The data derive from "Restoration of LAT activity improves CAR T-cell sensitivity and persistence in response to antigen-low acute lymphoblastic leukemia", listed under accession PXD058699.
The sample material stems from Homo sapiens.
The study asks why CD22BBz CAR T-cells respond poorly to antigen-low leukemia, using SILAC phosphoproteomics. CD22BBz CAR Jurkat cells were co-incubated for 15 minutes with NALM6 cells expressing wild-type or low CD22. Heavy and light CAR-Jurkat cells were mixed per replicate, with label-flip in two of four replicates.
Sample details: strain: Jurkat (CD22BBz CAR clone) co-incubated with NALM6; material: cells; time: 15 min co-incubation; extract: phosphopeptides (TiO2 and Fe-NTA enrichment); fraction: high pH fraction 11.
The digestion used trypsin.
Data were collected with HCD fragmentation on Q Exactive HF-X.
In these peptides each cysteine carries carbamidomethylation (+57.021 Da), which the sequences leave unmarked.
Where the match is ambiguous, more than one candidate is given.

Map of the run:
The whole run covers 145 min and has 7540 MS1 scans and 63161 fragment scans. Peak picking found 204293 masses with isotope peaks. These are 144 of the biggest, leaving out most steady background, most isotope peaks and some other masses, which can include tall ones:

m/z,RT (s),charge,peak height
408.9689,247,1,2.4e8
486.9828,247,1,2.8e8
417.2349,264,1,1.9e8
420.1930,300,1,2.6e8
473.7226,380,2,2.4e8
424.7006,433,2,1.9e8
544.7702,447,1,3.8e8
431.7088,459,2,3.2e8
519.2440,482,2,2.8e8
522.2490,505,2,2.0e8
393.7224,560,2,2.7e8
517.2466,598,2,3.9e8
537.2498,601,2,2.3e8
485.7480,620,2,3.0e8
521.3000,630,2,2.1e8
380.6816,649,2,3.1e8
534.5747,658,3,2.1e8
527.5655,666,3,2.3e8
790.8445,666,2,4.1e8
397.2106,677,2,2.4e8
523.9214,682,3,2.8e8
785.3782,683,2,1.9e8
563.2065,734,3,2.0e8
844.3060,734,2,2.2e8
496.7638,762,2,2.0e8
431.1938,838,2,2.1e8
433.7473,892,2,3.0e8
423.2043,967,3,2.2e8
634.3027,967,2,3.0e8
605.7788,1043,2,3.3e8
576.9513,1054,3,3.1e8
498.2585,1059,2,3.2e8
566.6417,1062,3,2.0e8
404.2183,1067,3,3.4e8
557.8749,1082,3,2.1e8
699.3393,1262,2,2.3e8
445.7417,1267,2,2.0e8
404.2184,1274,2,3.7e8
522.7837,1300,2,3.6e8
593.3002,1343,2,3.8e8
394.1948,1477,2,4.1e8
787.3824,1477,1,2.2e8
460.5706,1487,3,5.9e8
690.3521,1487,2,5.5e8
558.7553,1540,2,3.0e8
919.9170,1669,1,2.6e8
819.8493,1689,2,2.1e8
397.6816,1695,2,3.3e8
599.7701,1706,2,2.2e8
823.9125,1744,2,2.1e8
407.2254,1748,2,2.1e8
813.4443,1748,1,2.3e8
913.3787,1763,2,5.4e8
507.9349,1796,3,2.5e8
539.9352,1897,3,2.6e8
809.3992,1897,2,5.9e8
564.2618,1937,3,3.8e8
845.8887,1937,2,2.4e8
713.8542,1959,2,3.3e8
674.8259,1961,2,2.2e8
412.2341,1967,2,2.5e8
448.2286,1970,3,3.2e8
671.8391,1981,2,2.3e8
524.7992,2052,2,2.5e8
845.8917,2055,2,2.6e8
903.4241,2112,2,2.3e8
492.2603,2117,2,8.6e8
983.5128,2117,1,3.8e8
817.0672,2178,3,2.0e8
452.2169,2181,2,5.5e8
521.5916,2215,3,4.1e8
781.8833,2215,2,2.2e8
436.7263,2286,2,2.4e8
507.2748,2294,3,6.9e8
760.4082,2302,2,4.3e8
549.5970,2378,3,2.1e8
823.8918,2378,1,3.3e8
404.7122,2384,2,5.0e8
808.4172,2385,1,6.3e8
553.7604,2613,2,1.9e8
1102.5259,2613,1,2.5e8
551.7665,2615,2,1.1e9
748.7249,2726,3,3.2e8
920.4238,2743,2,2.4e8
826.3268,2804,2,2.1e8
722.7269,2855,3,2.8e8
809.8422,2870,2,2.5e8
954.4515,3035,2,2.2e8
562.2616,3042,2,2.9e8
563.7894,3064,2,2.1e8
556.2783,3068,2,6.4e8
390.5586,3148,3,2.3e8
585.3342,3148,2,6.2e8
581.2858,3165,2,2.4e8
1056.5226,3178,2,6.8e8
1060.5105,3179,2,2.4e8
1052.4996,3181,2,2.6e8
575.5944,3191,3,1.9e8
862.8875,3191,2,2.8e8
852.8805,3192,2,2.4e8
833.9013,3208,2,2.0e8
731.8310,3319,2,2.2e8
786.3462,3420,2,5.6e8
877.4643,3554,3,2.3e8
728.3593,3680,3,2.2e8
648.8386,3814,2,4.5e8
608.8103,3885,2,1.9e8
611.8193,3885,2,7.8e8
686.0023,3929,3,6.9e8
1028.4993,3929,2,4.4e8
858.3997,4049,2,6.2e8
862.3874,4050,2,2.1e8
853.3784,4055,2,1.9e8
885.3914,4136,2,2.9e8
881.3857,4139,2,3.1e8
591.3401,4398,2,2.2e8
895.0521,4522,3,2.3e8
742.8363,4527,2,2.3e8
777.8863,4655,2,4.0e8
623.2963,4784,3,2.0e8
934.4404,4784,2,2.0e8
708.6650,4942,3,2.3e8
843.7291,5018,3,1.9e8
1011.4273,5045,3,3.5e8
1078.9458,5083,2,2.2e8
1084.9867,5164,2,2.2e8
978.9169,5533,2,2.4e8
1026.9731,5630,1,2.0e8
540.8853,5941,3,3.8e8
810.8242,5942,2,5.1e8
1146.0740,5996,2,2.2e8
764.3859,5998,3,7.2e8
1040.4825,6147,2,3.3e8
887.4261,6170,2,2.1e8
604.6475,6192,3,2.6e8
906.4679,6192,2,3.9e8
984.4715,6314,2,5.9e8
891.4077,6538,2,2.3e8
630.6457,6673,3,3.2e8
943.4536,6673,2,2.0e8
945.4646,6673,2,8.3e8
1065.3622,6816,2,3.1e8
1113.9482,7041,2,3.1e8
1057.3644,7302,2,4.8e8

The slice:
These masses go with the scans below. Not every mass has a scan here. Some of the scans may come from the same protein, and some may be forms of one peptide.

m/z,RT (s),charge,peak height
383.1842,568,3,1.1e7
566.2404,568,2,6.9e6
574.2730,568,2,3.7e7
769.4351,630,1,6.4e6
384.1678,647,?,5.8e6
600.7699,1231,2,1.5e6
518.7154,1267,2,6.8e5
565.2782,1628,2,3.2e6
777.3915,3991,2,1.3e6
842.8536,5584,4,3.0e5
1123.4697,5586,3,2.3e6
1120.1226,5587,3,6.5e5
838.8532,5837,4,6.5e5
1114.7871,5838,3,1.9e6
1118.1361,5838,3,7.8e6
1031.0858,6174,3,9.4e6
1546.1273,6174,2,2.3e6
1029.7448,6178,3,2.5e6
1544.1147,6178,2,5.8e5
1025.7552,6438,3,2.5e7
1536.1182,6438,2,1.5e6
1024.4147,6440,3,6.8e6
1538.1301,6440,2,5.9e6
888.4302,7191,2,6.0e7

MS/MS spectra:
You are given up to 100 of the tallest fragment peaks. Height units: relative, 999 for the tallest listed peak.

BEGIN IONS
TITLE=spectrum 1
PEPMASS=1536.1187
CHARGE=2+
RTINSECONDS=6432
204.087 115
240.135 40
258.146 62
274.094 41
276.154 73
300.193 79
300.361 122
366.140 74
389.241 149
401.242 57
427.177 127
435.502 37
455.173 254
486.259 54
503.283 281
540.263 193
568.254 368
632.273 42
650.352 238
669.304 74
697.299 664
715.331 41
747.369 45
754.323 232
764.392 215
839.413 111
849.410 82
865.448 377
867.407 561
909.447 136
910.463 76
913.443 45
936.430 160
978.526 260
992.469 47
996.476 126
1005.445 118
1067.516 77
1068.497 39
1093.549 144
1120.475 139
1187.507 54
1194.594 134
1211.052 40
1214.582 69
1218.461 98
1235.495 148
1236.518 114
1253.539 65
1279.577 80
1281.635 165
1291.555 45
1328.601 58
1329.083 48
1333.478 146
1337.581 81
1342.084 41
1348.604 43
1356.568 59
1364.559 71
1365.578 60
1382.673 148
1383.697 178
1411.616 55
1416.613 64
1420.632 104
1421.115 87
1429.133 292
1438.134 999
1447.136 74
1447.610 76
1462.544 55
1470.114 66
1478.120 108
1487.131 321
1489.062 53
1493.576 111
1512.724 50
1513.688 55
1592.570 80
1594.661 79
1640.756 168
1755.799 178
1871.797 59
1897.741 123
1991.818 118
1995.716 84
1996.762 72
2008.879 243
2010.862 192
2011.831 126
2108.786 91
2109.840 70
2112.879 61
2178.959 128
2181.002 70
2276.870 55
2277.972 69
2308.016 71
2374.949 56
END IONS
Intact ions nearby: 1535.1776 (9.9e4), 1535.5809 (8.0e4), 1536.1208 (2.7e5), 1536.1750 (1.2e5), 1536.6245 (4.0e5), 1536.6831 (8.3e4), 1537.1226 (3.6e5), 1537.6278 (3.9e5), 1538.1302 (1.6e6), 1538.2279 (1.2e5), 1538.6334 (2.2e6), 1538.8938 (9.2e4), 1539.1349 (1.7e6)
Ion assignments: y2 +EK = 276.154, y3 +L = 389.241, y4 +N = 503.283, y5 +F = 650.352, y6 +N = 764.392, y7 +T = 865.448, y8 +I = 978.526, y9 +D = 1093.549, y10 +T = 1194.594, y11 +S = 1281.635, y12 +T = 1382.673, y14 +EE = 1640.756, y15 +D = 1755.799, y20 = 2374.949, b4 = 455.173, b5 +L = 568.254, b6 +E = 697.299, b7 +G = 754.323, b8 +L = 867.407, y2-18 = 258.146, y4-17 = 486.259, y6-17 = 747.369, b9-98 = 936.430, b11-98 = 1218.461, b12-98 = 1333.478, b13-98 = 1462.544, b18-98 = 1995.716, b19-98 = 2108.786, a4 = 427.177, a5 = 540.263, a6 = 669.304, a8 = 839.413, parent-98^2+ = 1487.131
Likeliest peptide: MADHLEGLS[Phospho]S[Phospho]DDEETSTDITNFNLEK, high, 99%
From: PAX3- and PAX7-binding protein 1 (PAXBP1, Q9Y5B6)

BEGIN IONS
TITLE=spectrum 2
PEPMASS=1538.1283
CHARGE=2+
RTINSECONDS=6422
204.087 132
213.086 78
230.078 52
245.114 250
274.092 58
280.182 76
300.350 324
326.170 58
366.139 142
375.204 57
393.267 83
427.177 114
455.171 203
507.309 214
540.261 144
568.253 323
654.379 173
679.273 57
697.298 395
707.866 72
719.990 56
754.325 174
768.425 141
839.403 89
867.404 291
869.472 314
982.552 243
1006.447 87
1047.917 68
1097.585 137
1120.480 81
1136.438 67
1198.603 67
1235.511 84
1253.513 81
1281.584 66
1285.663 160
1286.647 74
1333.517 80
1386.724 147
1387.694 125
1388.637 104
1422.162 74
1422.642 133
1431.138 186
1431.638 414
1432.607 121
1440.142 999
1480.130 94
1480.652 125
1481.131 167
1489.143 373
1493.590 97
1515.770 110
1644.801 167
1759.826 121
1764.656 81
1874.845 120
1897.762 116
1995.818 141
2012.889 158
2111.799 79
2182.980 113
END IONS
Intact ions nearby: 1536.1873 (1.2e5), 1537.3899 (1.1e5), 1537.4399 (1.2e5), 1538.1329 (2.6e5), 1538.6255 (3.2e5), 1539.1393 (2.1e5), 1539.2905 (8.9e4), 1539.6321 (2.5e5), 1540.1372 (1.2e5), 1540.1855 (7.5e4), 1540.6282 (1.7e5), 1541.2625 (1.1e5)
Relative to scan 1, this peptide measures about 4.02 Da heavier. Shared peaks include that scan's b4, b5, b6, b7 and b8. Moved by the same mass: that scan's y3 to 393.267, y4 to 507.309, y5 to 654.379, y6 to 768.425, y7 to 869.472.
Ion assignments: y2 +EK[Label:2H(4)] = 280.182, y3 +L = 393.267, y4 +N = 507.309, y5 +F = 654.379, y6 +N = 768.425, y7 +T = 869.472, y8 +I = 982.552, y9 +D = 1097.585, y11 +ST = 1285.663, y12 +T = 1386.724, y13 +E = 1515.770, y14 +E = 1644.801, y15 +D = 1759.826, y16 +D = 1874.845, b4 = 455.171, b5 +L = 568.253, b6 +E = 697.298, b7 +G = 754.325, b8 +L = 867.404, a4 = 427.177, a5 = 540.261, parent-98^2+ = 1489.143, FNL internal = 375.204
Likeliest peptide: MADHLEGLS[Phospho]S[Phospho]DDEETSTDITNFNLEK[Label:2H(4)], high, 99%
From: PAX3- and PAX7-binding protein 1 (PAXBP1, Q9Y5B6)

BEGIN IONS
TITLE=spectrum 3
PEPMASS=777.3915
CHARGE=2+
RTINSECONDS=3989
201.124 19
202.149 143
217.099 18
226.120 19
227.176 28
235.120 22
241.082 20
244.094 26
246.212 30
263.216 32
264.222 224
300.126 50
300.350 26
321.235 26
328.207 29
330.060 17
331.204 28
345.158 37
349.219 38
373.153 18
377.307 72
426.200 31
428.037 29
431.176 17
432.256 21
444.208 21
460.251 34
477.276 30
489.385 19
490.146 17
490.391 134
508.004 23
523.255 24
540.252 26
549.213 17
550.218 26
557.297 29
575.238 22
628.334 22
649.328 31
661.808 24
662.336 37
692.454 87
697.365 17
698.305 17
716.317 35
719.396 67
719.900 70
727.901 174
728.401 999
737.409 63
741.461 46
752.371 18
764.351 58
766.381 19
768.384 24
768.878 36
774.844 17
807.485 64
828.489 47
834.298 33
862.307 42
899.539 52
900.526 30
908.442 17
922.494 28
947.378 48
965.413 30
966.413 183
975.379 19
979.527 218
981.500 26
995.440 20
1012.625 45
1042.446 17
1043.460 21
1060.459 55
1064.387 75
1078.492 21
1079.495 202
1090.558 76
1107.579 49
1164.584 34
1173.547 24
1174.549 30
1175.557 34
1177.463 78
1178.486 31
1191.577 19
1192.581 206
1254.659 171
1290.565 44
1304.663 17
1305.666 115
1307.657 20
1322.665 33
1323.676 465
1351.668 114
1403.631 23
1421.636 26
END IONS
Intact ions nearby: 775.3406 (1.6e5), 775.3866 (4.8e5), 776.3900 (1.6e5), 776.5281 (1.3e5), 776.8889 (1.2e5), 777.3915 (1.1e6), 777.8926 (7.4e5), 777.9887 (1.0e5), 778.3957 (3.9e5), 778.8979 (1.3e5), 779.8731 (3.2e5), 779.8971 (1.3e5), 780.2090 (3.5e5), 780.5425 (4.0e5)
Ion assignments: y2 +LK[Label:2H(4)] = 264.222, y3 +L = 377.307, y4 +L = 490.391, y6 +SD = 692.454, y7 +D = 807.485, y8 +D = 922.494, y9 +G = 979.527, y10 +Q = 1107.579, y11 +F = 1254.659, y12 +S[Phospho] = 1421.636, b2 +K[Label:2H(4)]S[Phospho] = 300.126, b9 = 1064.387, b10 +L = 1177.463, b11 +L = 1290.565, b12 +L = 1403.631, y2-18 = 246.212, y10-17 = 1090.558, y12-98 = 1323.676, y12-98^2+ = 662.336, b2-98 = 202.149, b3-98 = 349.219, b4-98 = 477.276, b6-98 = 649.328, b7-98 = 764.351, b8-98^2+ = 426.200, b9-98 = 966.413, b10-98 = 1079.495, b10-98^2+ = 540.252, b11-98 = 1192.581, b12-98 = 1305.666, parent-98^2+ = 728.401, parent-18^2+ = 768.384, parent-17^2+ = 768.878, LL internal = 227.176, DSDL internal = 431.176
Likeliest peptide: K[Label:2H(4)]S[Phospho]FQGDDSDLLLK[Label:2H(4)], high, 99%
From: LIM and calponin homology domains-containing protein 1 (LIMCH1, Q9UPQ0)

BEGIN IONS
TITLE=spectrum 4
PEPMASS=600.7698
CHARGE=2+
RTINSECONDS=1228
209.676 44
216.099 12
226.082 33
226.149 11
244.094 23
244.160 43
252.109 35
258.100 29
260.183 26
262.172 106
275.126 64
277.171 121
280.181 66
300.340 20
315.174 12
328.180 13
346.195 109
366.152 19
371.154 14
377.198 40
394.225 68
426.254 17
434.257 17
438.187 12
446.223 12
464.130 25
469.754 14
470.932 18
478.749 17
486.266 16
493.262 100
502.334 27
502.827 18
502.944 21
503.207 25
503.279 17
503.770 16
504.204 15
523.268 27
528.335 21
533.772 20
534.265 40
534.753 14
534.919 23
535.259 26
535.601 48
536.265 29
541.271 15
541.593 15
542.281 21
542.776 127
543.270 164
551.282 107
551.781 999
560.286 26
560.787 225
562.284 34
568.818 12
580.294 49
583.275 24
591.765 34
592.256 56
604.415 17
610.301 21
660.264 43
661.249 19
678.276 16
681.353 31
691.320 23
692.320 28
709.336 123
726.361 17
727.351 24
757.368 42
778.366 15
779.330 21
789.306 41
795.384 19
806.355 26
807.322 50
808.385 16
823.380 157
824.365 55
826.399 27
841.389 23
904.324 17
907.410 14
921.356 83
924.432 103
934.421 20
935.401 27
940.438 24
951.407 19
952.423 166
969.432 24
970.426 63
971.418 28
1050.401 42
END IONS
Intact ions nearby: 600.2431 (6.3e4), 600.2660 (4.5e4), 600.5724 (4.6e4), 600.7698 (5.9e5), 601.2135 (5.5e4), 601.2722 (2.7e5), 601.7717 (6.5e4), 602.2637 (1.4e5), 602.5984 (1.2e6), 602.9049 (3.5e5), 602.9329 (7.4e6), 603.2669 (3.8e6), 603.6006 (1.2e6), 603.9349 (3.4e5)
Ion assignments: y2 +EK[Label:2H(4)] = 280.181, y3 +N = 394.225, y4 +E = 523.268, y5 +S = 610.301, y6 +F = 757.368, b2 +R[Label:13C(6)]N = 277.171, b5 +S[Phospho]FS = 678.276, b6 +E = 807.322, b7 +N = 921.356, b8 +E = 1050.401, y2-18 = 262.172, y3-17 = 377.198, y7-98 = 826.399, y8-98 = 940.438, b3-98 = 346.195, b4-98 = 493.262, b5-98 = 580.294, b5-18 = 660.264, b5-17 = 661.249, b6-98 = 709.336, b6-18 = 789.306, b7-98 = 823.380, b7-17 = 904.324, b8-98 = 952.423, parent-98^2+ = 551.781, parent-18^2+ = 591.765, parent-17^2+ = 592.256, EN-28 internal = 216.099, EN-18 internal = 226.082, EN internal = 244.094
Likeliest peptide: R[Label:13C(6)]NS[Phospho]FSENEK[Label:2H(4)], high, 99%
From: Pre-mRNA-splicing factor CWC22 homolog (CWC22, Q9HCG8)

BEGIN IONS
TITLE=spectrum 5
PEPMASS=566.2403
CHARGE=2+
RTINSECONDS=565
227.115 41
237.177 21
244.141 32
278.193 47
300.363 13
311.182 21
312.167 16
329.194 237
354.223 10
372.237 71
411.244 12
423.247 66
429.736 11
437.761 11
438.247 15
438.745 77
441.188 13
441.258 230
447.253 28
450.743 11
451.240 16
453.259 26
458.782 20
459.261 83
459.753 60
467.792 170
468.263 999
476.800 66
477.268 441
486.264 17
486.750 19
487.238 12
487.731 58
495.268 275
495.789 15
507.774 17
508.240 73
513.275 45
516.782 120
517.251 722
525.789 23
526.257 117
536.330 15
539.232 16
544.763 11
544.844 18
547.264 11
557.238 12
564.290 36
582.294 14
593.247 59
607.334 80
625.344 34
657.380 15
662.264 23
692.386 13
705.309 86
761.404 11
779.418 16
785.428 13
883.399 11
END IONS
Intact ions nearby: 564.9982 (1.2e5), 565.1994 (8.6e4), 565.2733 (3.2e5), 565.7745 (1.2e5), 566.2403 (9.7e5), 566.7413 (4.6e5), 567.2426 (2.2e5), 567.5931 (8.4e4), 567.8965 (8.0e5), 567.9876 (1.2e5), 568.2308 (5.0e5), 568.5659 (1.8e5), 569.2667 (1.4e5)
Ion assignments: y3 +PGR = 329.194, y5 +PS[Phospho] = 593.247, b2 +SR = 244.141, b3 +K = 372.237, b4 +S[Phospho] = 539.232, y3-18 = 311.182, y3-17 = 312.167, y5-98 = 495.268, y6-98 = 662.264, b2-17 = 227.115, b3-18 = 354.223, b4-98 = 441.258, b6-98 = 705.309, parent-98^2+ = 517.251, parent-18^2+ = 557.238
Likeliest peptide: SRKS[Phospho]PS[Phospho]PGR, high, 99%
From: Pre-mRNA-splicing factor CWC22 homolog (CWC22, Q9HCG8)

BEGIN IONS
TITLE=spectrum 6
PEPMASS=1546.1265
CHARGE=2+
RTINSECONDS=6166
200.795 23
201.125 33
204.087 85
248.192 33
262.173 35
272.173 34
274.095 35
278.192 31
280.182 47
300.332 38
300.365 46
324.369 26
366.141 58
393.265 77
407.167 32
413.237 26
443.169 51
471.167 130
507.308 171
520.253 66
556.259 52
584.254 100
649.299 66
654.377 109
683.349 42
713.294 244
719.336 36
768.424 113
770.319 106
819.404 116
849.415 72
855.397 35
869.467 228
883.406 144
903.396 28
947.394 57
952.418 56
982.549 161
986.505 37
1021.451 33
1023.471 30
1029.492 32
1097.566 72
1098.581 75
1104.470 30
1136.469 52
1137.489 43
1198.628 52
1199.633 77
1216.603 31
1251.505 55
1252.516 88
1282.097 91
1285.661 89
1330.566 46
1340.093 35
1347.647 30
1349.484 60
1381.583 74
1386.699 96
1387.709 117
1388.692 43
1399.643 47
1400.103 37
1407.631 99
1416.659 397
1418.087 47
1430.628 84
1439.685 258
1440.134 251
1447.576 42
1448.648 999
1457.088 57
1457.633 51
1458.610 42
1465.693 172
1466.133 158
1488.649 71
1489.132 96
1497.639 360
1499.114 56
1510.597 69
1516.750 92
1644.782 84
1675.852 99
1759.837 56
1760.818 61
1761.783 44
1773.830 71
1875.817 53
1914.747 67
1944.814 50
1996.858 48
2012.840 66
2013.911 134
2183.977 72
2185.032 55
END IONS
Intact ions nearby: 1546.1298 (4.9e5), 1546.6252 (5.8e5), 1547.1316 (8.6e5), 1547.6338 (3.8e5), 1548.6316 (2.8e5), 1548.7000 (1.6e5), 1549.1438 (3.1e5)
Relative to scan 2, the neutral mass is about 16.00 Da heavier. Recurring here: scan 2's y6, y7, y8, y9, y11, y12, y14 and y15. Moved by the same mass: scan 2's b4 to 471.167, b5 to 584.254, b6 to 713.294, b7 to 770.319, b8 to 883.406.
Ion assignments: y2 +EK[Label:2H(4)] = 280.182, y3 +L = 393.265, y4 +N = 507.308, y5 +F = 654.377, y6 +N = 768.424, y7 +T = 869.467, y8 +I = 982.549, y9 +D = 1097.566, y10 +T = 1198.628, y11 +S = 1285.661, y12 +T = 1386.699, y14 +EE = 1644.782, y15 +D = 1759.837, b4 = 471.167, b5 +L = 584.254, b6 +E = 713.294, b7 +G = 770.319, b8 +L = 883.406, y2-18 = 262.173, y23-98^2+ = 1330.566, b4-64 = 407.167, b5-64 = 520.253, b6-64 = 649.299, b8-64 = 819.404, b9-98 = 952.418, b12-98 = 1349.484, a4 = 443.169, a5 = 556.259, LEGL internal = 413.237, y10 iso1 = 1199.633, y12 iso1 = 1387.709
Likeliest peptide: M[Oxidation]ADHLEGLS[Phospho]S[Phospho]DDEETSTDITNFNLEK[Label:2H(4)], high, 99%
From: PAX3- and PAX7-binding protein 1 (PAXBP1, Q9Y5B6)

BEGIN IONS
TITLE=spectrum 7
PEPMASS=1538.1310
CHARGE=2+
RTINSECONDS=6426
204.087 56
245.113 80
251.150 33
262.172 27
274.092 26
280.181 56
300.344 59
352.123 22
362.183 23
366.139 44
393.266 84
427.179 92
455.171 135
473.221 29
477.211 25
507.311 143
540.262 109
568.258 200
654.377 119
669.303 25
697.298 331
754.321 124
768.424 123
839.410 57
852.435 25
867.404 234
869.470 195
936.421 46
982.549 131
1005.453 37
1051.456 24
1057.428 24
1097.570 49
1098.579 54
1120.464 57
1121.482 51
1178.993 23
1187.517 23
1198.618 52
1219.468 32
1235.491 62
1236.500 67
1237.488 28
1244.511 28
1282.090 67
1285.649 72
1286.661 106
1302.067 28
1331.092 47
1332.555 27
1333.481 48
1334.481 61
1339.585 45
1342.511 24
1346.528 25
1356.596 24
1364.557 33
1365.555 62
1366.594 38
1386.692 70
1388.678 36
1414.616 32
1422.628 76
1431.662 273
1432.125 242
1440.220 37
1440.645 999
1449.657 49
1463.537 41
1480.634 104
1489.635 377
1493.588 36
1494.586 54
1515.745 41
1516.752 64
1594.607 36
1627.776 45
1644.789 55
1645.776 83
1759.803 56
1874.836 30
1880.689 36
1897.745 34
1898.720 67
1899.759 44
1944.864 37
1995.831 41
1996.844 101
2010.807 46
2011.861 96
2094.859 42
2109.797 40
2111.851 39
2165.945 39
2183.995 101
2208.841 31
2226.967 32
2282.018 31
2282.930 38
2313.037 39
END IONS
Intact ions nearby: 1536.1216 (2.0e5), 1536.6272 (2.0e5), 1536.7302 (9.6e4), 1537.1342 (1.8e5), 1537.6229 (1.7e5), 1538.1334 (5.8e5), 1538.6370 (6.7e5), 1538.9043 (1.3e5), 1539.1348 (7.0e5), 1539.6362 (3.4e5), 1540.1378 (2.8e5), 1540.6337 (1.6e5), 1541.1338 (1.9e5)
Same precursor as scan 2 and at about the same time. The peaks in common include scan 2's y7, y8, y9, y11, y13, y14, y15 and y16.
Ion assignments: y2 +EK[Label:2H(4)] = 280.181, y3 +L = 393.266, y4 +N = 507.311, y5 +F = 654.377, y6 +N = 768.424, y7 +T = 869.470, y8 +I = 982.549, y9 +D = 1097.570, y10 +T = 1198.618, y11 +S = 1285.649, y12 +T = 1386.692, y13 +E = 1515.745, y14 +E = 1644.789, y15 +D = 1759.803, y16 +D = 1874.836, y18 +S[Phospho]S[Phospho] = 2208.841, b4 = 455.171, b5 +L = 568.258, b6 +E = 697.298, b7 +G = 754.321, b8 +L = 867.404, y2-18 = 262.172, y7-17 = 852.435, y14-17 = 1627.776, b9-98 = 936.421, b12-98 = 1333.481, b17-98 = 1880.689, a4 = 427.179, a5 = 540.262, a6 = 669.303, a8 = 839.410, TNFN internal = 477.211, y9 iso1 = 1098.579, y11 iso1 = 1286.661, b12-98 iso1 = 1334.481, y13 iso1 = 1516.752
Likeliest peptide: MADHLEGLS[Phospho]S[Phospho]DDEETSTDITNFNLEK[Label:2H(4)], high, 99%
From: PAX3- and PAX7-binding protein 1 (PAXBP1, Q9Y5B6)

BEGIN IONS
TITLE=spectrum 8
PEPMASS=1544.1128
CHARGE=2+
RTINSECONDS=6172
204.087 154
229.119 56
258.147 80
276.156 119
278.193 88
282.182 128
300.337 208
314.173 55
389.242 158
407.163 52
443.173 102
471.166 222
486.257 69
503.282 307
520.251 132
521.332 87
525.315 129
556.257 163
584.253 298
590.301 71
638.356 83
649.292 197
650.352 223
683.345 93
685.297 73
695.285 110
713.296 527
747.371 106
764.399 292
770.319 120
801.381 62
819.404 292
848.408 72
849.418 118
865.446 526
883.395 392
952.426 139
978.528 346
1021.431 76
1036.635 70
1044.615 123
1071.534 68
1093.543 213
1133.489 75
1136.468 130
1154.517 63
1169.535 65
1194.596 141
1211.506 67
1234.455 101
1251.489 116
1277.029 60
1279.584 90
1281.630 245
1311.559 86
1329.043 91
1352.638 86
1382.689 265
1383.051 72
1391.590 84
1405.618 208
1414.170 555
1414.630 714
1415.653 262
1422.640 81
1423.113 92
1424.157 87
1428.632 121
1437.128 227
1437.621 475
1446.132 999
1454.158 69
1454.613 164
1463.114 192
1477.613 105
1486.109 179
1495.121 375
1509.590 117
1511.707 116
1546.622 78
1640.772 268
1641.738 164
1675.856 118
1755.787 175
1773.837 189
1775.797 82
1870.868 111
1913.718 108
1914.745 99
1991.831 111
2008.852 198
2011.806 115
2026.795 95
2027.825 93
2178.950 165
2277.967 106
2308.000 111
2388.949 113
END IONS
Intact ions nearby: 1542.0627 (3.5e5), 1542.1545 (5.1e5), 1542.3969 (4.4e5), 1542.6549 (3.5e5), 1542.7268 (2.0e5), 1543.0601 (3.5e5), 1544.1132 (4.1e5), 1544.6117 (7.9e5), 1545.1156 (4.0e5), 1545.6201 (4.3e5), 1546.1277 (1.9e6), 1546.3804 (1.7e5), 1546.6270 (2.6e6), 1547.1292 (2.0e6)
Compared with scan 6, the neutral mass is about 4.03 Da lighter. Recurring here: scan 6's b4, b5, b6, b7 and b8. Moved by the same mass: that scan's y2 to 276.156, y3 to 389.242, y4 to 503.282, y5 to 650.352, y6 to 764.399.
Ion assignments: y2 +EK = 276.156, y3 +L = 389.242, y4 +N = 503.282, y5 +F = 650.352, y6 +N = 764.399, y7 +T = 865.446, y8 +I = 978.528, y9 +D = 1093.543, y10 +T = 1194.596, y11 +S = 1281.630, y12 +T = 1382.689, y13 +E = 1511.707, y14 +E = 1640.772, y15 +D = 1755.787, b4 = 471.166, b5 +L = 584.253, b6 +E = 713.296, b7 +G = 770.319, b8 +L = 883.395, y2-18 = 258.147, y4-17 = 486.257, y6-17 = 747.371, y7-17 = 848.408, b5-64 = 520.251, b6-64 = 649.292, b6-18 = 695.285, b8-64 = 819.404, b9-98 = 952.426, b11-98 = 1234.455, a4 = 443.173, a5 = 556.257, a6 = 685.297, parent-98^2+ = 1495.121
Likeliest peptide: M[Oxidation]ADHLEGLS[Phospho]S[Phospho]DDEETSTDITNFNLEK, high, 99%
From: PAX3- and PAX7-binding protein 1 (PAXBP1, Q9Y5B6)

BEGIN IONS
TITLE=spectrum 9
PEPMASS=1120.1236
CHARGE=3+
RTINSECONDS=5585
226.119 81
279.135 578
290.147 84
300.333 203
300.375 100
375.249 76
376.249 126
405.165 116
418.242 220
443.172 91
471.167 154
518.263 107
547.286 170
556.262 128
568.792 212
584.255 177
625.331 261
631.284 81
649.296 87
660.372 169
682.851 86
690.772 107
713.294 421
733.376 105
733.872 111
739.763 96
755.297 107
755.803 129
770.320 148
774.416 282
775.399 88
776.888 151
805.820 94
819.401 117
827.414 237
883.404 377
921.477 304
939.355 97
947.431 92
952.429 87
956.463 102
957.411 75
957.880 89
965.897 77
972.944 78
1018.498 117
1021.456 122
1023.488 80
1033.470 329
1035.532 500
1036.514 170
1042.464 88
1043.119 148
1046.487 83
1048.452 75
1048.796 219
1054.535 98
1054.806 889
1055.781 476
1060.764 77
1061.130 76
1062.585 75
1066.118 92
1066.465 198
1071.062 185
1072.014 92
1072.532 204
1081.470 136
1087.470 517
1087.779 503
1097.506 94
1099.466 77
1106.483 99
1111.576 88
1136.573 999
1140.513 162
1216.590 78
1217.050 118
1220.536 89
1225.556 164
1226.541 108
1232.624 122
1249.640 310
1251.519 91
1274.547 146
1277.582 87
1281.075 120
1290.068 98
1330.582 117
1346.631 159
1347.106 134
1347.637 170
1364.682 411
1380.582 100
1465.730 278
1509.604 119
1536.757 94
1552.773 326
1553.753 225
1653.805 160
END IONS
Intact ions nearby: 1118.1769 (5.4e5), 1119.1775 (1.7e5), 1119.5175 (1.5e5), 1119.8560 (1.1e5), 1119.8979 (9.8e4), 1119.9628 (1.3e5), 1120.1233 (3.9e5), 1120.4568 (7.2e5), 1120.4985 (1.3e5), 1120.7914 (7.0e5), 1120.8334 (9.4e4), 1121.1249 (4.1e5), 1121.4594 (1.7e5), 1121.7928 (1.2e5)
Against scan 8, this peptide measures about 271.14 Da heavier. The peaks in common include scan 8's b4, b5, b6, b7 and b8. Moved by the same mass: scan 8's y2 to 547.286 (y4 here), y3 to 660.372 (y5 here), y4 to 774.416 (y6 here), y5 to 921.477 (y7 here), y6 to 1035.532 (y8 here).
Ion assignments: y2 +DR = 290.147, y3 +K = 418.242, y4 +E = 547.286, y5 +L = 660.372, y6 +N = 774.416, y7 +F = 921.477, y8 +N = 1035.532, y8^2+ = 518.263, y9 +T = 1136.573, y9^2+ = 568.792, y10 +I = 1249.640, y10^2+ = 625.331, y11 +D = 1364.682, y11^2+ = 682.851, y12 +T = 1465.730, y12^2+ = 733.376, y13 +S = 1552.773, y13^2+ = 776.888, y14 +T = 1653.805, y14^2+ = 827.414, y16^2+ +EE = 956.463, b4 = 471.167, b5 +L = 584.255, b6 +E = 713.294, b7 +G = 770.320, b8 +L = 883.404, y8-17 = 1018.498, y10-17 = 1232.624, y11-17 = 1347.637, y16-18^2+ = 947.431, y22-98^2+ = 1274.547, b6-64 = 649.296, b8-64 = 819.401, b9-98 = 952.429, b13-98^2+ = 739.763, a4 = 443.172, a5 = 556.262, parent-98^3+ = 1087.470, TSTD internal = 405.165, y12^2+ iso1 = 733.872
Likeliest peptide: M[Oxidation]ADHLEGLS[Phospho]S[Phospho]DDEETSTDITNFNLEKDR, high, 98%
From: PAX3- and PAX7-binding protein 1 (PAXBP1, Q9Y5B6)

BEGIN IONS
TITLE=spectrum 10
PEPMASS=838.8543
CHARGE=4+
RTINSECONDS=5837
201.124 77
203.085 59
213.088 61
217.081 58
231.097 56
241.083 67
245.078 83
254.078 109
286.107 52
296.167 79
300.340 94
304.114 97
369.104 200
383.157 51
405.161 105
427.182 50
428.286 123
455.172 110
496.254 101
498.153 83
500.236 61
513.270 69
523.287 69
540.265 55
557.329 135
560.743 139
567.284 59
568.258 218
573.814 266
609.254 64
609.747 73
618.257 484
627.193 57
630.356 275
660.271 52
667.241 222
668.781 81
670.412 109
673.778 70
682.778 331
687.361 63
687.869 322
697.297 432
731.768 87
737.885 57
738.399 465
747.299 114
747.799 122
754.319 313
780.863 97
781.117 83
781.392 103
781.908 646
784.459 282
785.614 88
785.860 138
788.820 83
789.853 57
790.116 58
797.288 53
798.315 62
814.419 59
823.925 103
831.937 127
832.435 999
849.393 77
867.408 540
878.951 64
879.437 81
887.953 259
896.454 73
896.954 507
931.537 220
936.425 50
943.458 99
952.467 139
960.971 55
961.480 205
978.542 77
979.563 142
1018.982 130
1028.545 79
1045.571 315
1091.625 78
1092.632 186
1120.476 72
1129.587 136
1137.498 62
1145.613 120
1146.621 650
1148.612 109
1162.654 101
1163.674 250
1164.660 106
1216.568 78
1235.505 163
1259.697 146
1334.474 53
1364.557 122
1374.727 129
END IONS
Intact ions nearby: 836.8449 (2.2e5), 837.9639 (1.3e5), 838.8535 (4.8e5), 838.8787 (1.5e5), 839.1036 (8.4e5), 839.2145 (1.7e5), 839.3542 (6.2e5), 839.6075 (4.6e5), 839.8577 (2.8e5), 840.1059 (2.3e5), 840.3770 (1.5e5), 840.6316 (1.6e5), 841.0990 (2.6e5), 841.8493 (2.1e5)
Compared with scan 7, the neutral mass is about 277.14 Da heavier. Recurring here: scan 7's b4, b5, b6, b7 and b8. Shifted by that mass: scan 7's y2 to 557.329 (y4 here), y3 to 670.412 (y5 here), y4 to 784.459 (y6 here), y5 to 931.537 (y7 here), y6 to 1045.571 (y8 here).
Ion assignments: y2 +DR[Label:13C(6)] = 296.167, y3 +K[Label:2H(4)] = 428.286, y4 +E = 557.329, y5 +L = 670.412, y6 +N = 784.459, y7 +F = 931.537, y8 +N = 1045.571, y8^2+ = 523.287, y9 +T = 1146.621, y9^2+ = 573.814, y10 +I = 1259.697, y10^2+ = 630.356, y11 +D = 1374.727, y11^2+ = 687.869, y12^2+ +T = 738.399, y13^2+ +S = 781.908, y14^2+ +T = 832.435, y15^2+ +E = 896.954, y16^2+ +E = 961.480, y17^2+ +D = 1018.982, b2 +MA = 203.085, b4 +DH = 455.172, b5 +L = 568.258, b6 +E = 697.297, b7 +G = 754.319, b8 +L = 867.408, y8-17 = 1028.545, y9-17 = 1129.587, y14-17^2+ = 823.925, y15-18^2+ = 887.953, y16-18^2+ = 952.467, b8-18 = 849.393, b9-98 = 936.425, b12-98^2+ = 667.241, b13-98^2+ = 731.768, a5 = 540.265, ET-18 internal = 213.088, TD internal = 217.081, ET internal = 231.097, DE internal = 245.078, STD-18 internal = 286.107, STD internal = 304.114, TSTD internal = 405.161
Likeliest peptide: MADHLEGLS[Phospho]S[Phospho]DDEETSTDITNFNLEK[Label:2H(4)]DR[Label:13C(6)], high, 99%
From: PAX3- and PAX7-binding protein 1 (PAXBP1, Q9Y5B6)

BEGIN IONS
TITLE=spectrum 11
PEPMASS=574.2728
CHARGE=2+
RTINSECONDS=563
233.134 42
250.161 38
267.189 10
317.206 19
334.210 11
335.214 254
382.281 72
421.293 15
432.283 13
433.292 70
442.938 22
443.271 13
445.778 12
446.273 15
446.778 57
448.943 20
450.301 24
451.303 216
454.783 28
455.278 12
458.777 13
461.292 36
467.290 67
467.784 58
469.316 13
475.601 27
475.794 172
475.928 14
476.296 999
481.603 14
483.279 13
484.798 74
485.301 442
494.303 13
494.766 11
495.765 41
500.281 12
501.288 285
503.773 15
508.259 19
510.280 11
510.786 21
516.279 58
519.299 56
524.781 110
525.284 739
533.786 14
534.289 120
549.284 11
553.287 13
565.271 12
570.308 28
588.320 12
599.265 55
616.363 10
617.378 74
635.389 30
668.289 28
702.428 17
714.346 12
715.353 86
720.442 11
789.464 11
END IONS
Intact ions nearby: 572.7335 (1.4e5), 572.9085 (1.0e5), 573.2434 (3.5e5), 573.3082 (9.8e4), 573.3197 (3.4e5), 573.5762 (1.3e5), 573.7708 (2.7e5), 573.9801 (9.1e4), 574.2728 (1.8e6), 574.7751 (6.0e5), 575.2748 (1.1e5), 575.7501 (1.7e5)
Ion assignments: y3 +PGR[Label:13C(6)] = 335.214, y5 +PS[Phospho] = 599.265, b2 +SR[Label:13C(6)] = 250.161, b3 +K[Label:2H(4)] = 382.281, b4 +S[Phospho] = 549.284, y3-18 = 317.206, y5-98 = 501.288, y6-98 = 668.289, b2-17 = 233.134, b4-98 = 451.303, b6-98 = 715.353, parent-98^2+ = 525.284, parent-18^2+ = 565.271
Likeliest peptide: SR[Label:13C(6)]K[Label:2H(4)]S[Phospho]PS[Phospho]PGR[Label:13C(6)], fairly high, 95%
From: Pre-mRNA-splicing factor CWC22 homolog (CWC22, Q9HCG8)

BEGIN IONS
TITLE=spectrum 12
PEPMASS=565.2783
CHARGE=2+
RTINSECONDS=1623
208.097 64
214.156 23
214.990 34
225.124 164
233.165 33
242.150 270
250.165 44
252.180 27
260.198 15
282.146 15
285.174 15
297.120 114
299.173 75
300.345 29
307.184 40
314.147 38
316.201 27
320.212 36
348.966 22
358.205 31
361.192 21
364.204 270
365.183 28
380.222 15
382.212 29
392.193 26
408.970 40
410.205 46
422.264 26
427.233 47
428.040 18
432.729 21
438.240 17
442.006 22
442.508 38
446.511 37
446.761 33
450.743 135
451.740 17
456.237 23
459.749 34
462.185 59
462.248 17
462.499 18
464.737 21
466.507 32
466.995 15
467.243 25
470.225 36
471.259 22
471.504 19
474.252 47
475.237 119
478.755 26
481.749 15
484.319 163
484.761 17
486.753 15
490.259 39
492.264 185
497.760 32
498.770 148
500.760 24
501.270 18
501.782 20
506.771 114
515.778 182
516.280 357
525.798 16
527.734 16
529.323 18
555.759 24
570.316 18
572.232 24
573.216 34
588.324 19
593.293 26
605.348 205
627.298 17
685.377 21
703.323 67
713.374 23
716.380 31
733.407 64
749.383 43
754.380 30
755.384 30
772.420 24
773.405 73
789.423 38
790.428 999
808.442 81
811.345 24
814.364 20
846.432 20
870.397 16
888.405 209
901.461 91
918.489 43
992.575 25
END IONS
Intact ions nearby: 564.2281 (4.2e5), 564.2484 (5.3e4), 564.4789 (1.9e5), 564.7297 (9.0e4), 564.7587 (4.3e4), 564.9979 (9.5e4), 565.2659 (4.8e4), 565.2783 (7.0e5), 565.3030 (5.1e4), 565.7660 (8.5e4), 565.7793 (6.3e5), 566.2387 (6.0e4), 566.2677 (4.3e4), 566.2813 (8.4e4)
Ion assignments: y4 = 462.185, y6 +LQ = 703.323, y8 +GQ = 888.405, b2 +LQ = 242.150, b3 +G = 299.173, b4 +Q = 427.233, y2-98 = 250.165, y3-98 = 307.184, y4-98 = 364.204, y5-98 = 492.264, y5-18 = 572.232, y5-17 = 573.216, y6-98 = 605.348, y7-98 = 733.407, y7-17 = 814.364, y8-98 = 790.428, y8-18 = 870.397, y9-98 = 918.489, y9-98^2+ = 459.749, b2-17 = 225.124, b3-17 = 282.146, b4-17 = 410.205, a2 = 214.156, QGQ internal = 314.147
Likeliest peptide: LQGQLQGGS[Phospho]R[Label:13C(6)], high, 99%
From: Conserved oligomeric Golgi complex subunit 5 (COG5, Q9UP83)

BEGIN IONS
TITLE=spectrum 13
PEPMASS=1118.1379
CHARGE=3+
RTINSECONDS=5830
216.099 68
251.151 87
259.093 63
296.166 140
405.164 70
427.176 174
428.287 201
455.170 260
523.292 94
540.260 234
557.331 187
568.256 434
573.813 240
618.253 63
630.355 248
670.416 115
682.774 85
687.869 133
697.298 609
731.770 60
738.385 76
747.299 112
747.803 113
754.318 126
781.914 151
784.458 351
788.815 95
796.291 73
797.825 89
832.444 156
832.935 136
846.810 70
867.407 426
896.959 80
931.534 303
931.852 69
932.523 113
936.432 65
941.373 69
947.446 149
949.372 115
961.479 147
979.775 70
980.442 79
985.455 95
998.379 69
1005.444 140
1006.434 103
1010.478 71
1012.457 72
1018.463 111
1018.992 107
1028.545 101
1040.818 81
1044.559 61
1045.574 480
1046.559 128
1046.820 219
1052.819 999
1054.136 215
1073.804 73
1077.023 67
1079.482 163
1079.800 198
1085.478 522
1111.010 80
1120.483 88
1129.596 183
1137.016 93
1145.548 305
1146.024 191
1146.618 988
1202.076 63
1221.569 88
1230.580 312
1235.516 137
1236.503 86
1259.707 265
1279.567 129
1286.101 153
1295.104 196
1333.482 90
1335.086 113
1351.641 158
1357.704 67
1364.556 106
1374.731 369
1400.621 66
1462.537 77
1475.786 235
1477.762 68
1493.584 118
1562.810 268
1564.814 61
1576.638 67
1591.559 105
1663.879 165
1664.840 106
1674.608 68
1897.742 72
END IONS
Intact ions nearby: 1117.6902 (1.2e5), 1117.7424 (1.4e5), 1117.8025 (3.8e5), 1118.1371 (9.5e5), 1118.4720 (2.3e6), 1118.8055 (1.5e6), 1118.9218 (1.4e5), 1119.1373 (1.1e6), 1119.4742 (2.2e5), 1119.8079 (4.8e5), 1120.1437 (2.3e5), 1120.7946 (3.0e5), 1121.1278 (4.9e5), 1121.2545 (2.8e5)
The same neutral mass as scan 10, in a different charge state and at about the same time. Recurring here: that scan's y11, y11^2+, y12^2+, y13^2+, y14^2+, y15^2+, y16^2+ and y17^2+.
Ion assignments: y2 +DR[Label:13C(6)] = 296.166, y3 +K[Label:2H(4)] = 428.287, y4 +E = 557.331, y5 +L = 670.416, y6 +N = 784.458, y7 +F = 931.534, y8 +N = 1045.574, y8^2+ = 523.292, y9 +T = 1146.618, y9^2+ = 573.813, y10 +I = 1259.707, y10^2+ = 630.355, y11 +D = 1374.731, y11^2+ = 687.869, y12 +T = 1475.786, y12^2+ = 738.385, y13 +S = 1562.810, y13^2+ = 781.914, y14 +T = 1663.879, y14^2+ = 832.444, y15^2+ +E = 896.959, y16^2+ +E = 961.479, y17^2+ +D = 1018.992, b4 = 455.170, b5 +L = 568.256, b6 +E = 697.298, b7 +G = 754.318, b8 +L = 867.407, y8-17 = 1028.545, y9-17 = 1129.596, y11-17 = 1357.704, y17-17^2+ = 1010.478, y19-98^2+ = 1111.010, y22-98^2+ = 1279.567, y24-98^2+ = 1400.621, b9-98 = 936.432, b12-98 = 1333.482, b13-98 = 1462.537, b13-98^2+ = 731.770, b14-98 = 1591.559, b14-98^2+ = 796.291, b15-98^2+ = 846.810, b18-98^2+ = 998.379, a4 = 427.176, a5 = 540.260, parent-98^3+ = 1085.478, TN internal = 216.099, HL internal = 251.151, EE internal = 259.093, TSTD internal = 405.164
Likeliest peptide: MADHLEGLS[Phospho]S[Phospho]DDEETSTDITNFNLEK[Label:2H(4)]DR[Label:13C(6)], high, 99%
From: PAX3- and PAX7-binding protein 1 (PAXBP1, Q9Y5B6)

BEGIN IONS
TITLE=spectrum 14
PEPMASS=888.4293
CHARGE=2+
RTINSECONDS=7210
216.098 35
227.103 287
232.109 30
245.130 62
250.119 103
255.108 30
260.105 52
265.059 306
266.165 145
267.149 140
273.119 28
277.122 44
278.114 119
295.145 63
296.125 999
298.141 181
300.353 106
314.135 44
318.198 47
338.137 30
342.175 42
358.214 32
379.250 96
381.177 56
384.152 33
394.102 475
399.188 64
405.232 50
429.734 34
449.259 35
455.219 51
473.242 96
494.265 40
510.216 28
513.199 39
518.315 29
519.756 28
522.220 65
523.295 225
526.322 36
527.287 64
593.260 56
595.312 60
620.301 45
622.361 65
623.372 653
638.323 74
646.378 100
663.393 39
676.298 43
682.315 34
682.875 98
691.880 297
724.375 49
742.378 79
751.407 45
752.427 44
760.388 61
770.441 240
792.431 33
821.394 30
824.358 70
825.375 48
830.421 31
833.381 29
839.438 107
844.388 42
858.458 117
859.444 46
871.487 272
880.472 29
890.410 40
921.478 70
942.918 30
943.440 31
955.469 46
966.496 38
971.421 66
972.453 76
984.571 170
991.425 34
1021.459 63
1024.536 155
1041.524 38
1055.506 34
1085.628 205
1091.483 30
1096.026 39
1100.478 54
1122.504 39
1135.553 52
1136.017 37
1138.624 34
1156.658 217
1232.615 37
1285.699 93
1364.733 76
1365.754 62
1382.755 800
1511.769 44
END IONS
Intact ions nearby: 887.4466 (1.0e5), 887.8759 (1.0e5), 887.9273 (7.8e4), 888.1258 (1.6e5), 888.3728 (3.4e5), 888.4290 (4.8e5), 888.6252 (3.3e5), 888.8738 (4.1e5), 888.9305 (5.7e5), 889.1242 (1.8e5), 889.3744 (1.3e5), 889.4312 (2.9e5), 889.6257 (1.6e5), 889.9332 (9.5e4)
Ion assignments: y2 +DK[Label:2H(4)] = 266.165, y3 +L = 379.250, y4 +F = 526.322, y5 +P = 623.372, y6 +F = 770.441, y7 +T = 871.487, y8 +L = 984.571, y9 +T = 1085.628, y10 +A = 1156.658, y11 +E = 1285.699, y12 +P = 1382.755, y12^2+ = 691.880, b2 +S[Phospho]P = 265.059, b3 +E = 394.102, y6-18 = 752.427, y12-18 = 1364.733, y12-18^2+ = 682.875, b3-98 = 296.125, b5-98 = 522.220, b6-98 = 593.260, b10-98 = 1055.506, parent-98^2+ = 839.438, PE internal = 227.103, FP internal = 245.130, PEA internal = 298.141, PFL internal = 358.214, PEAT internal = 399.188, PFLD internal = 473.242
Likeliest peptide: S[Phospho]PEPEATLTFPFLDK[Label:2H(4)], high, 99%
From: LIM and calponin homology domains-containing protein 1 (LIMCH1, Q9UPQ0)

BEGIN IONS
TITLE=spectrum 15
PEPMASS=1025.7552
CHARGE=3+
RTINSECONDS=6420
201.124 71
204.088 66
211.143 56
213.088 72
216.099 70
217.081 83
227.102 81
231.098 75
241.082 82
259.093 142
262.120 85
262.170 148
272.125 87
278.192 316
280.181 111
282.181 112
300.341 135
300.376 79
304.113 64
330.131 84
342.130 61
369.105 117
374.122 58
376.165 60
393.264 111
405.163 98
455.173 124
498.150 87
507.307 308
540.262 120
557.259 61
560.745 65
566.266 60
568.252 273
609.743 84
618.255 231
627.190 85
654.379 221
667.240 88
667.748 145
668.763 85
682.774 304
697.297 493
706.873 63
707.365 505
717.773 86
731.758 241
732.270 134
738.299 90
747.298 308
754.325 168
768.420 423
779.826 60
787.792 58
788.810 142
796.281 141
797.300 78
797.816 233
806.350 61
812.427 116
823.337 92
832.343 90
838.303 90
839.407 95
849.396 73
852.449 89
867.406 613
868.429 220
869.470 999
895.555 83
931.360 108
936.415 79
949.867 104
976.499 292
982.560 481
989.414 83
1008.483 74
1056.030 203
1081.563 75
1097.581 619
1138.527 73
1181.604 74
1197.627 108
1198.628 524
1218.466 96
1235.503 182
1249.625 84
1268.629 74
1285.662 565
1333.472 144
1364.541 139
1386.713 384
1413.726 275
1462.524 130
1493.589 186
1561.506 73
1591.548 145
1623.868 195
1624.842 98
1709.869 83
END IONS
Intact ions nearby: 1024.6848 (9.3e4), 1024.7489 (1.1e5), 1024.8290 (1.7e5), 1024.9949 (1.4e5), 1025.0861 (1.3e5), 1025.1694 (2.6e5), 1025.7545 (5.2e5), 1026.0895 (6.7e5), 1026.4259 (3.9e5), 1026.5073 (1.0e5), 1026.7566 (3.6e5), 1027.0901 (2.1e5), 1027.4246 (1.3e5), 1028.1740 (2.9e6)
Same neutral mass as scan 2, at another charge and at about the same time. Shared peaks include that scan's y4, y5, y6, y7, y8, y9, y11 and y12.
Ion assignments: y2 +EK[Label:2H(4)] = 280.181, y3 +L = 393.264, y4 +N = 507.307, y5 +F = 654.379, y6 +N = 768.420, y7 +T = 869.470, y8 +I = 982.560, y9 +D = 1097.581, y10 +T = 1198.628, y11 +S = 1285.662, y12 +T = 1386.713, b4 = 455.173, b5 +L = 568.252, b6 +E = 697.297, b7 +G = 754.325, b8 +L = 867.406, y2-18 = 262.170, y7-17 = 852.449, y10-17 = 1181.604, y11-17 = 1268.629, b8-18 = 849.396, b12-98 = 1333.472, b12-98^2+ = 667.240, b13-98 = 1462.524, b14-98^2+ = 796.281, a5 = 540.262, a8 = 839.407, ET-18 internal = 213.088, TN internal = 216.099, TD internal = 217.081, ET internal = 231.098, EE-18 internal = 241.082, EE internal = 259.093, NF internal = 262.120, STD internal = 304.113, DEE internal = 374.122, NFN internal = 376.165, TSTD internal = 405.163
Likeliest peptide: MADHLEGLS[Phospho]S[Phospho]DDEETSTDITNFNLEK[Label:2H(4)], high, 99%
From: PAX3- and PAX7-binding protein 1 (PAXBP1, Q9Y5B6)

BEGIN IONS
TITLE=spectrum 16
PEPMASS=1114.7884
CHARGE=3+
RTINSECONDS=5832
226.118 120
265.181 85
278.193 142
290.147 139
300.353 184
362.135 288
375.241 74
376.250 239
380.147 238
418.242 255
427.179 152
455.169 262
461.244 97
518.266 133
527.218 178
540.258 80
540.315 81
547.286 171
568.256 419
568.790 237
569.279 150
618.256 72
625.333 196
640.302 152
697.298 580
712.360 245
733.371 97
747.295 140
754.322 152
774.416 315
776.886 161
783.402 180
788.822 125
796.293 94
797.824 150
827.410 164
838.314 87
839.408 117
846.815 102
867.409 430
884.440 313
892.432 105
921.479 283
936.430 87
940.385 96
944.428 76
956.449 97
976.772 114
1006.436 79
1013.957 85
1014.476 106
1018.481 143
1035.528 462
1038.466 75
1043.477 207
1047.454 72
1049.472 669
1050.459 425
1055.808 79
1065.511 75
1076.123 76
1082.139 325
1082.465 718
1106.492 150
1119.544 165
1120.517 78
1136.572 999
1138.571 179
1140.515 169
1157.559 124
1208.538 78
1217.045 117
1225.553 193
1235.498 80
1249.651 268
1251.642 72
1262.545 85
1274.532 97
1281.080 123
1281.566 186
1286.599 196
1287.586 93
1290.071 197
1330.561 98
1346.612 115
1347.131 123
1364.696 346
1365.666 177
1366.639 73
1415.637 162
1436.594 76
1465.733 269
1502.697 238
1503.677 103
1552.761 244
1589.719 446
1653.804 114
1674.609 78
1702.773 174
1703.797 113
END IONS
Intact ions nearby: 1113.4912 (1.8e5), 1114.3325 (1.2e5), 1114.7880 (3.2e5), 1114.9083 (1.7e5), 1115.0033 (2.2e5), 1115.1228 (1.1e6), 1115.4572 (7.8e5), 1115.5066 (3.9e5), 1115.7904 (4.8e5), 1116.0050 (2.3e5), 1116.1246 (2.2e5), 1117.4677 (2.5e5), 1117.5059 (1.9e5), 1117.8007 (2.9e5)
Relative to scan 9, this peptide measures about 16.01 Da lighter. The peaks in common include scan 9's y11, y12, y12^2+, y13, y13^2+, y14, y14^2+ and y16^2+. Moved by the same mass: scan 9's b4 to 455.169, b5 to 568.256, b6 to 697.298, b7 to 754.322, b8 to 867.409.
Ion assignments: y2 +DR = 290.147, y3 +K = 418.242, y4 +E = 547.286, y6 +NL = 774.416, y7 +F = 921.479, y7^2+ = 461.244, y8 +N = 1035.528, y8^2+ = 518.266, y9 +T = 1136.572, y9^2+ = 568.790, y10 +I = 1249.651, y10^2+ = 625.333, y11 +D = 1364.696, y12 +T = 1465.733, y12^2+ = 733.371, y13 +S = 1552.761, y13^2+ = 776.886, y14 +T = 1653.804, y14^2+ = 827.410, y16^2+ +EE = 956.449, y17^2+ +D = 1013.957, b4 = 455.169, b5 +L = 568.256, b6 +E = 697.298, b7 +G = 754.322, b8 +L = 867.409, y9-17 = 1119.544, y22-98^2+ = 1274.532, b9-98 = 936.430, b14-98^2+ = 796.293, b15-98^2+ = 846.815, a4 = 427.179, a5 = 540.258, a8 = 839.408, parent-98^3+ = 1082.139, parent-98^3+ iso1 = 1082.465
Likeliest peptide: MADHLEGLS[Phospho]S[Phospho]DDEETSTDITNFNLEKDR, high, 99%
From: PAX3- and PAX7-binding protein 1 (PAXBP1, Q9Y5B6)

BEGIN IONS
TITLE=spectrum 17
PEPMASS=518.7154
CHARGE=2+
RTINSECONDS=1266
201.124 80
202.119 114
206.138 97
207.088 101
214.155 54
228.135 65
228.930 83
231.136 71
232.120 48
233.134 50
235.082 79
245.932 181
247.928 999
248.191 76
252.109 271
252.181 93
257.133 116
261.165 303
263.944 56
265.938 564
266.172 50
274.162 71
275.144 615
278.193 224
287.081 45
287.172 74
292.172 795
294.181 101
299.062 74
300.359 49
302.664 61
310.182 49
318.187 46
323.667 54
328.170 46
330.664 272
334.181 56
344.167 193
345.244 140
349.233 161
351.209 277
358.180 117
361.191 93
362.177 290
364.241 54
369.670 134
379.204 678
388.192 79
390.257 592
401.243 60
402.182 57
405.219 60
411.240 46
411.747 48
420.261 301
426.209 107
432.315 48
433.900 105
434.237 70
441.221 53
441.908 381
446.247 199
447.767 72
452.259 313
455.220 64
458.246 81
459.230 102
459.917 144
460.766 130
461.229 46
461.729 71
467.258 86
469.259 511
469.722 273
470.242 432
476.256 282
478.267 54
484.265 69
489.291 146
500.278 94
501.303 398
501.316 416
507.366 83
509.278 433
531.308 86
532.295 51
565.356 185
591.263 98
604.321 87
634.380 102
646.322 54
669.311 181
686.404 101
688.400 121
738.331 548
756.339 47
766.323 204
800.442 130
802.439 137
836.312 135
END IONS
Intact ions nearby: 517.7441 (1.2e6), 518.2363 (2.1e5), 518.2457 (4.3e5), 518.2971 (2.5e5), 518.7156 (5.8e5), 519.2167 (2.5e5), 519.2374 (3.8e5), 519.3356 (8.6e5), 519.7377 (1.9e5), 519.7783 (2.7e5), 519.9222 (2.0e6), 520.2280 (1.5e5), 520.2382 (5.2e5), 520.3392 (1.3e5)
Ion assignments: y4 = 452.259, y5 +G = 509.278, y6 +C = 669.311, y7 +S[Phospho] = 836.312, b2 +SI = 201.124, y7-98 = 738.331, y7-98^2+ = 369.670, y8-98^2+ = 426.209, parent-98^2+ = 469.722
Likeliest peptide: SIS[Phospho]CGPSSR[Label:13C(6)], fairly high, 85%
From: Isoform 2 of Myomegalin (PDE4DIP, Q5VU43-2) (or a close relative)

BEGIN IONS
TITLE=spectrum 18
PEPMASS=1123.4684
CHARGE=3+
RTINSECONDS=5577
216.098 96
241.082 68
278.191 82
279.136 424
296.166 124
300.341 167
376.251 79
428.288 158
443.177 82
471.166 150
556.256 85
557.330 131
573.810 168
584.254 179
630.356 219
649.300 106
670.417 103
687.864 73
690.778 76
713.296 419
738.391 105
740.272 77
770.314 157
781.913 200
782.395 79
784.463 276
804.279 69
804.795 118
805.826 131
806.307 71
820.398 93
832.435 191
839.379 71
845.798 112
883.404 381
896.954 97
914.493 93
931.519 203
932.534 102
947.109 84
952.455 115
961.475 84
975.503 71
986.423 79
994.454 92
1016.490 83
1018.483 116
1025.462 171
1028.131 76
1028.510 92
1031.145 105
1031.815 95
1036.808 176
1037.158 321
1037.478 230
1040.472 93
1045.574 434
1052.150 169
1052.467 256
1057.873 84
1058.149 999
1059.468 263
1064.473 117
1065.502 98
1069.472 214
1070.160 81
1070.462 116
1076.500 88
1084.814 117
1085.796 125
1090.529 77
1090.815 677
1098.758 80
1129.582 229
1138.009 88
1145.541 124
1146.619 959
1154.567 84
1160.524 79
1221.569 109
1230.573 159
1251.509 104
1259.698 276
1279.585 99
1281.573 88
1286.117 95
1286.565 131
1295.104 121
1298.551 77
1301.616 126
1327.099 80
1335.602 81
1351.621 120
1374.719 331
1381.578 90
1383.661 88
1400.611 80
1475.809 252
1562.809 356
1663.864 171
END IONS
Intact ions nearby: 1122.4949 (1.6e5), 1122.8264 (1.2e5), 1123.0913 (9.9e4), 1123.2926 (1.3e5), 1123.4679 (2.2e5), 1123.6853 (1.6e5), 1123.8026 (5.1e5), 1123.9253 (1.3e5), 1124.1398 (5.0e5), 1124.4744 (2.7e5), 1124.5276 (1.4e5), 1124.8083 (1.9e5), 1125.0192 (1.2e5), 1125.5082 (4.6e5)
Compared with scan 13, the neutral mass is about 15.99 Da heavier. Recurring here: scan 13's y11^2+, y12^2+, y13, y13^2+, y14, y14^2+, y15^2+ and y16^2+. Moved by the same mass: scan 13's b4 to 471.166, b5 to 584.254, b6 to 713.296, b7 to 770.314, b8 to 883.404.
Ion assignments: y2 +DR[Label:13C(6)] = 296.166, y3 +K[Label:2H(4)] = 428.288, y4 +E = 557.330, y5 +L = 670.417, y6 +N = 784.463, y7 +F = 931.519, y8 +N = 1045.574, y9 +T = 1146.619, y9^2+ = 573.810, y10 +I = 1259.698, y10^2+ = 630.356, y11 +D = 1374.719, y11^2+ = 687.864, y12^2+ +T = 738.391, y13 +S = 1562.809, y13^2+ = 781.913, y14 +T = 1663.864, y14^2+ = 832.435, y15^2+ +E = 896.954, y16^2+ +E = 961.475, y18^2+ +DD = 1076.500, b4 = 471.166, b5 +L = 584.254, b6 +E = 713.296, b7 +G = 770.314, b8 +L = 883.404, y2-17 = 279.136, y7-17 = 914.493, y9-17 = 1129.582, y16-18^2+ = 952.455, y22-98^2+ = 1279.585, y24-98^2+ = 1400.611, b6-64 = 649.300, b14-98^2+ = 804.279, a5 = 556.256, parent-98^3+ = 1090.815, TN internal = 216.098
Likeliest peptide: M[Oxidation]ADHLEGLS[Phospho]S[Phospho]DDEETSTDITNFNLEK[Label:2H(4)]DR[Label:13C(6)], high, 99%
From: PAX3- and PAX7-binding protein 1 (PAXBP1, Q9Y5B6)

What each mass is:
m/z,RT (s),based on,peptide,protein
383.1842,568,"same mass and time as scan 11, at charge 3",SR[Label:13C(6)]K[Label:2H(4)]S[Phospho]PS[Phospho]PGR[Label:13C(6)],CWC22
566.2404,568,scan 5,SRKS[Phospho]PS[Phospho]PGR,CWC22
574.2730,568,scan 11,SR[Label:13C(6)]K[Label:2H(4)]S[Phospho]PS[Phospho]PGR[Label:13C(6)],CWC22
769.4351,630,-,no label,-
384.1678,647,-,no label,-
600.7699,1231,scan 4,R[Label:13C(6)]NS[Phospho]FSENEK[Label:2H(4)],CWC22
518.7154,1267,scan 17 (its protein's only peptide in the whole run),SIS[Phospho]CGPSSR[Label:13C(6)],PDE4DIP (or a close relative) (rests on one peptide)
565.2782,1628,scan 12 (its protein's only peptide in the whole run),LQGQLQGGS[Phospho]R[Label:13C(6)],COG5 (rests on one peptide)
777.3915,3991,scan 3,K[Label:2H(4)]S[Phospho]FQGDDSDLLLK[Label:2H(4)],LIMCH1
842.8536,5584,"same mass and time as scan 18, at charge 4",M[Oxidation]ADHLEGLS[Phospho]S[Phospho]DDEETSTDITNFNLEK[Label:2H(4)]DR[Label:13C(6)],PAXBP1
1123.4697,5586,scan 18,M[Oxidation]ADHLEGLS[Phospho]S[Phospho]DDEETSTDITNFNLEK[Label:2H(4)]DR[Label:13C(6)],PAXBP1
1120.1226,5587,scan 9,M[Oxidation]ADHLEGLS[Phospho]S[Phospho]DDEETSTDITNFNLEKDR,PAXBP1
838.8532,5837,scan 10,MADHLEGLS[Phospho]S[Phospho]DDEETSTDITNFNLEK[Label:2H(4)]DR[Label:13C(6)],PAXBP1
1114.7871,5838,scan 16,MADHLEGLS[Phospho]S[Phospho]DDEETSTDITNFNLEKDR,PAXBP1
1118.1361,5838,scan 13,MADHLEGLS[Phospho]S[Phospho]DDEETSTDITNFNLEK[Label:2H(4)]DR[Label:13C(6)],PAXBP1
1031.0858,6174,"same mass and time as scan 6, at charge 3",M[Oxidation]ADHLEGLS[Phospho]S[Phospho]DDEETSTDITNFNLEK[Label:2H(4)],PAXBP1
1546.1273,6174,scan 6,M[Oxidation]ADHLEGLS[Phospho]S[Phospho]DDEETSTDITNFNLEK[Label:2H(4)],PAXBP1
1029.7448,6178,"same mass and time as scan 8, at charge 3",M[Oxidation]ADHLEGLS[Phospho]S[Phospho]DDEETSTDITNFNLEK,PAXBP1
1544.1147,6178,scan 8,M[Oxidation]ADHLEGLS[Phospho]S[Phospho]DDEETSTDITNFNLEK,PAXBP1
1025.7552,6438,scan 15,MADHLEGLS[Phospho]S[Phospho]DDEETSTDITNFNLEK[Label:2H(4)],PAXBP1
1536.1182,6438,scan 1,MADHLEGLS[Phospho]S[Phospho]DDEETSTDITNFNLEK,PAXBP1
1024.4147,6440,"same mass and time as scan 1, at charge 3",MADHLEGLS[Phospho]S[Phospho]DDEETSTDITNFNLEK,PAXBP1
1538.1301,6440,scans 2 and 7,MADHLEGLS[Phospho]S[Phospho]DDEETSTDITNFNLEK[Label:2H(4)],PAXBP1
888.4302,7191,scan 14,S[Phospho]PEPEATLTFPFLDK[Label:2H(4)],LIMCH1

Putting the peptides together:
- Scans 1, 2, 6, 7, 8, 9, 10, 13, 15, 16 and 18: 2 peptides of PAX3- and PAX7-binding protein 1 (PAXBP1, Q9Y5B6). These scans cover residues 549-576 of its 917 residues.
- Scans 3 and 14: 2 peptides of LIM and calponin homology domains-containing protein 1 (LIMCH1, Q9UPQ0). These scans cover residues 718-732 and 874-886 of its 1083 residues.
- Scans 4, 5 and 11: 2 peptides of Pre-mRNA-splicing factor CWC22 homolog (CWC22, Q9HCG8). These scans cover residues 88-96 and 827-835 of its 908 residues.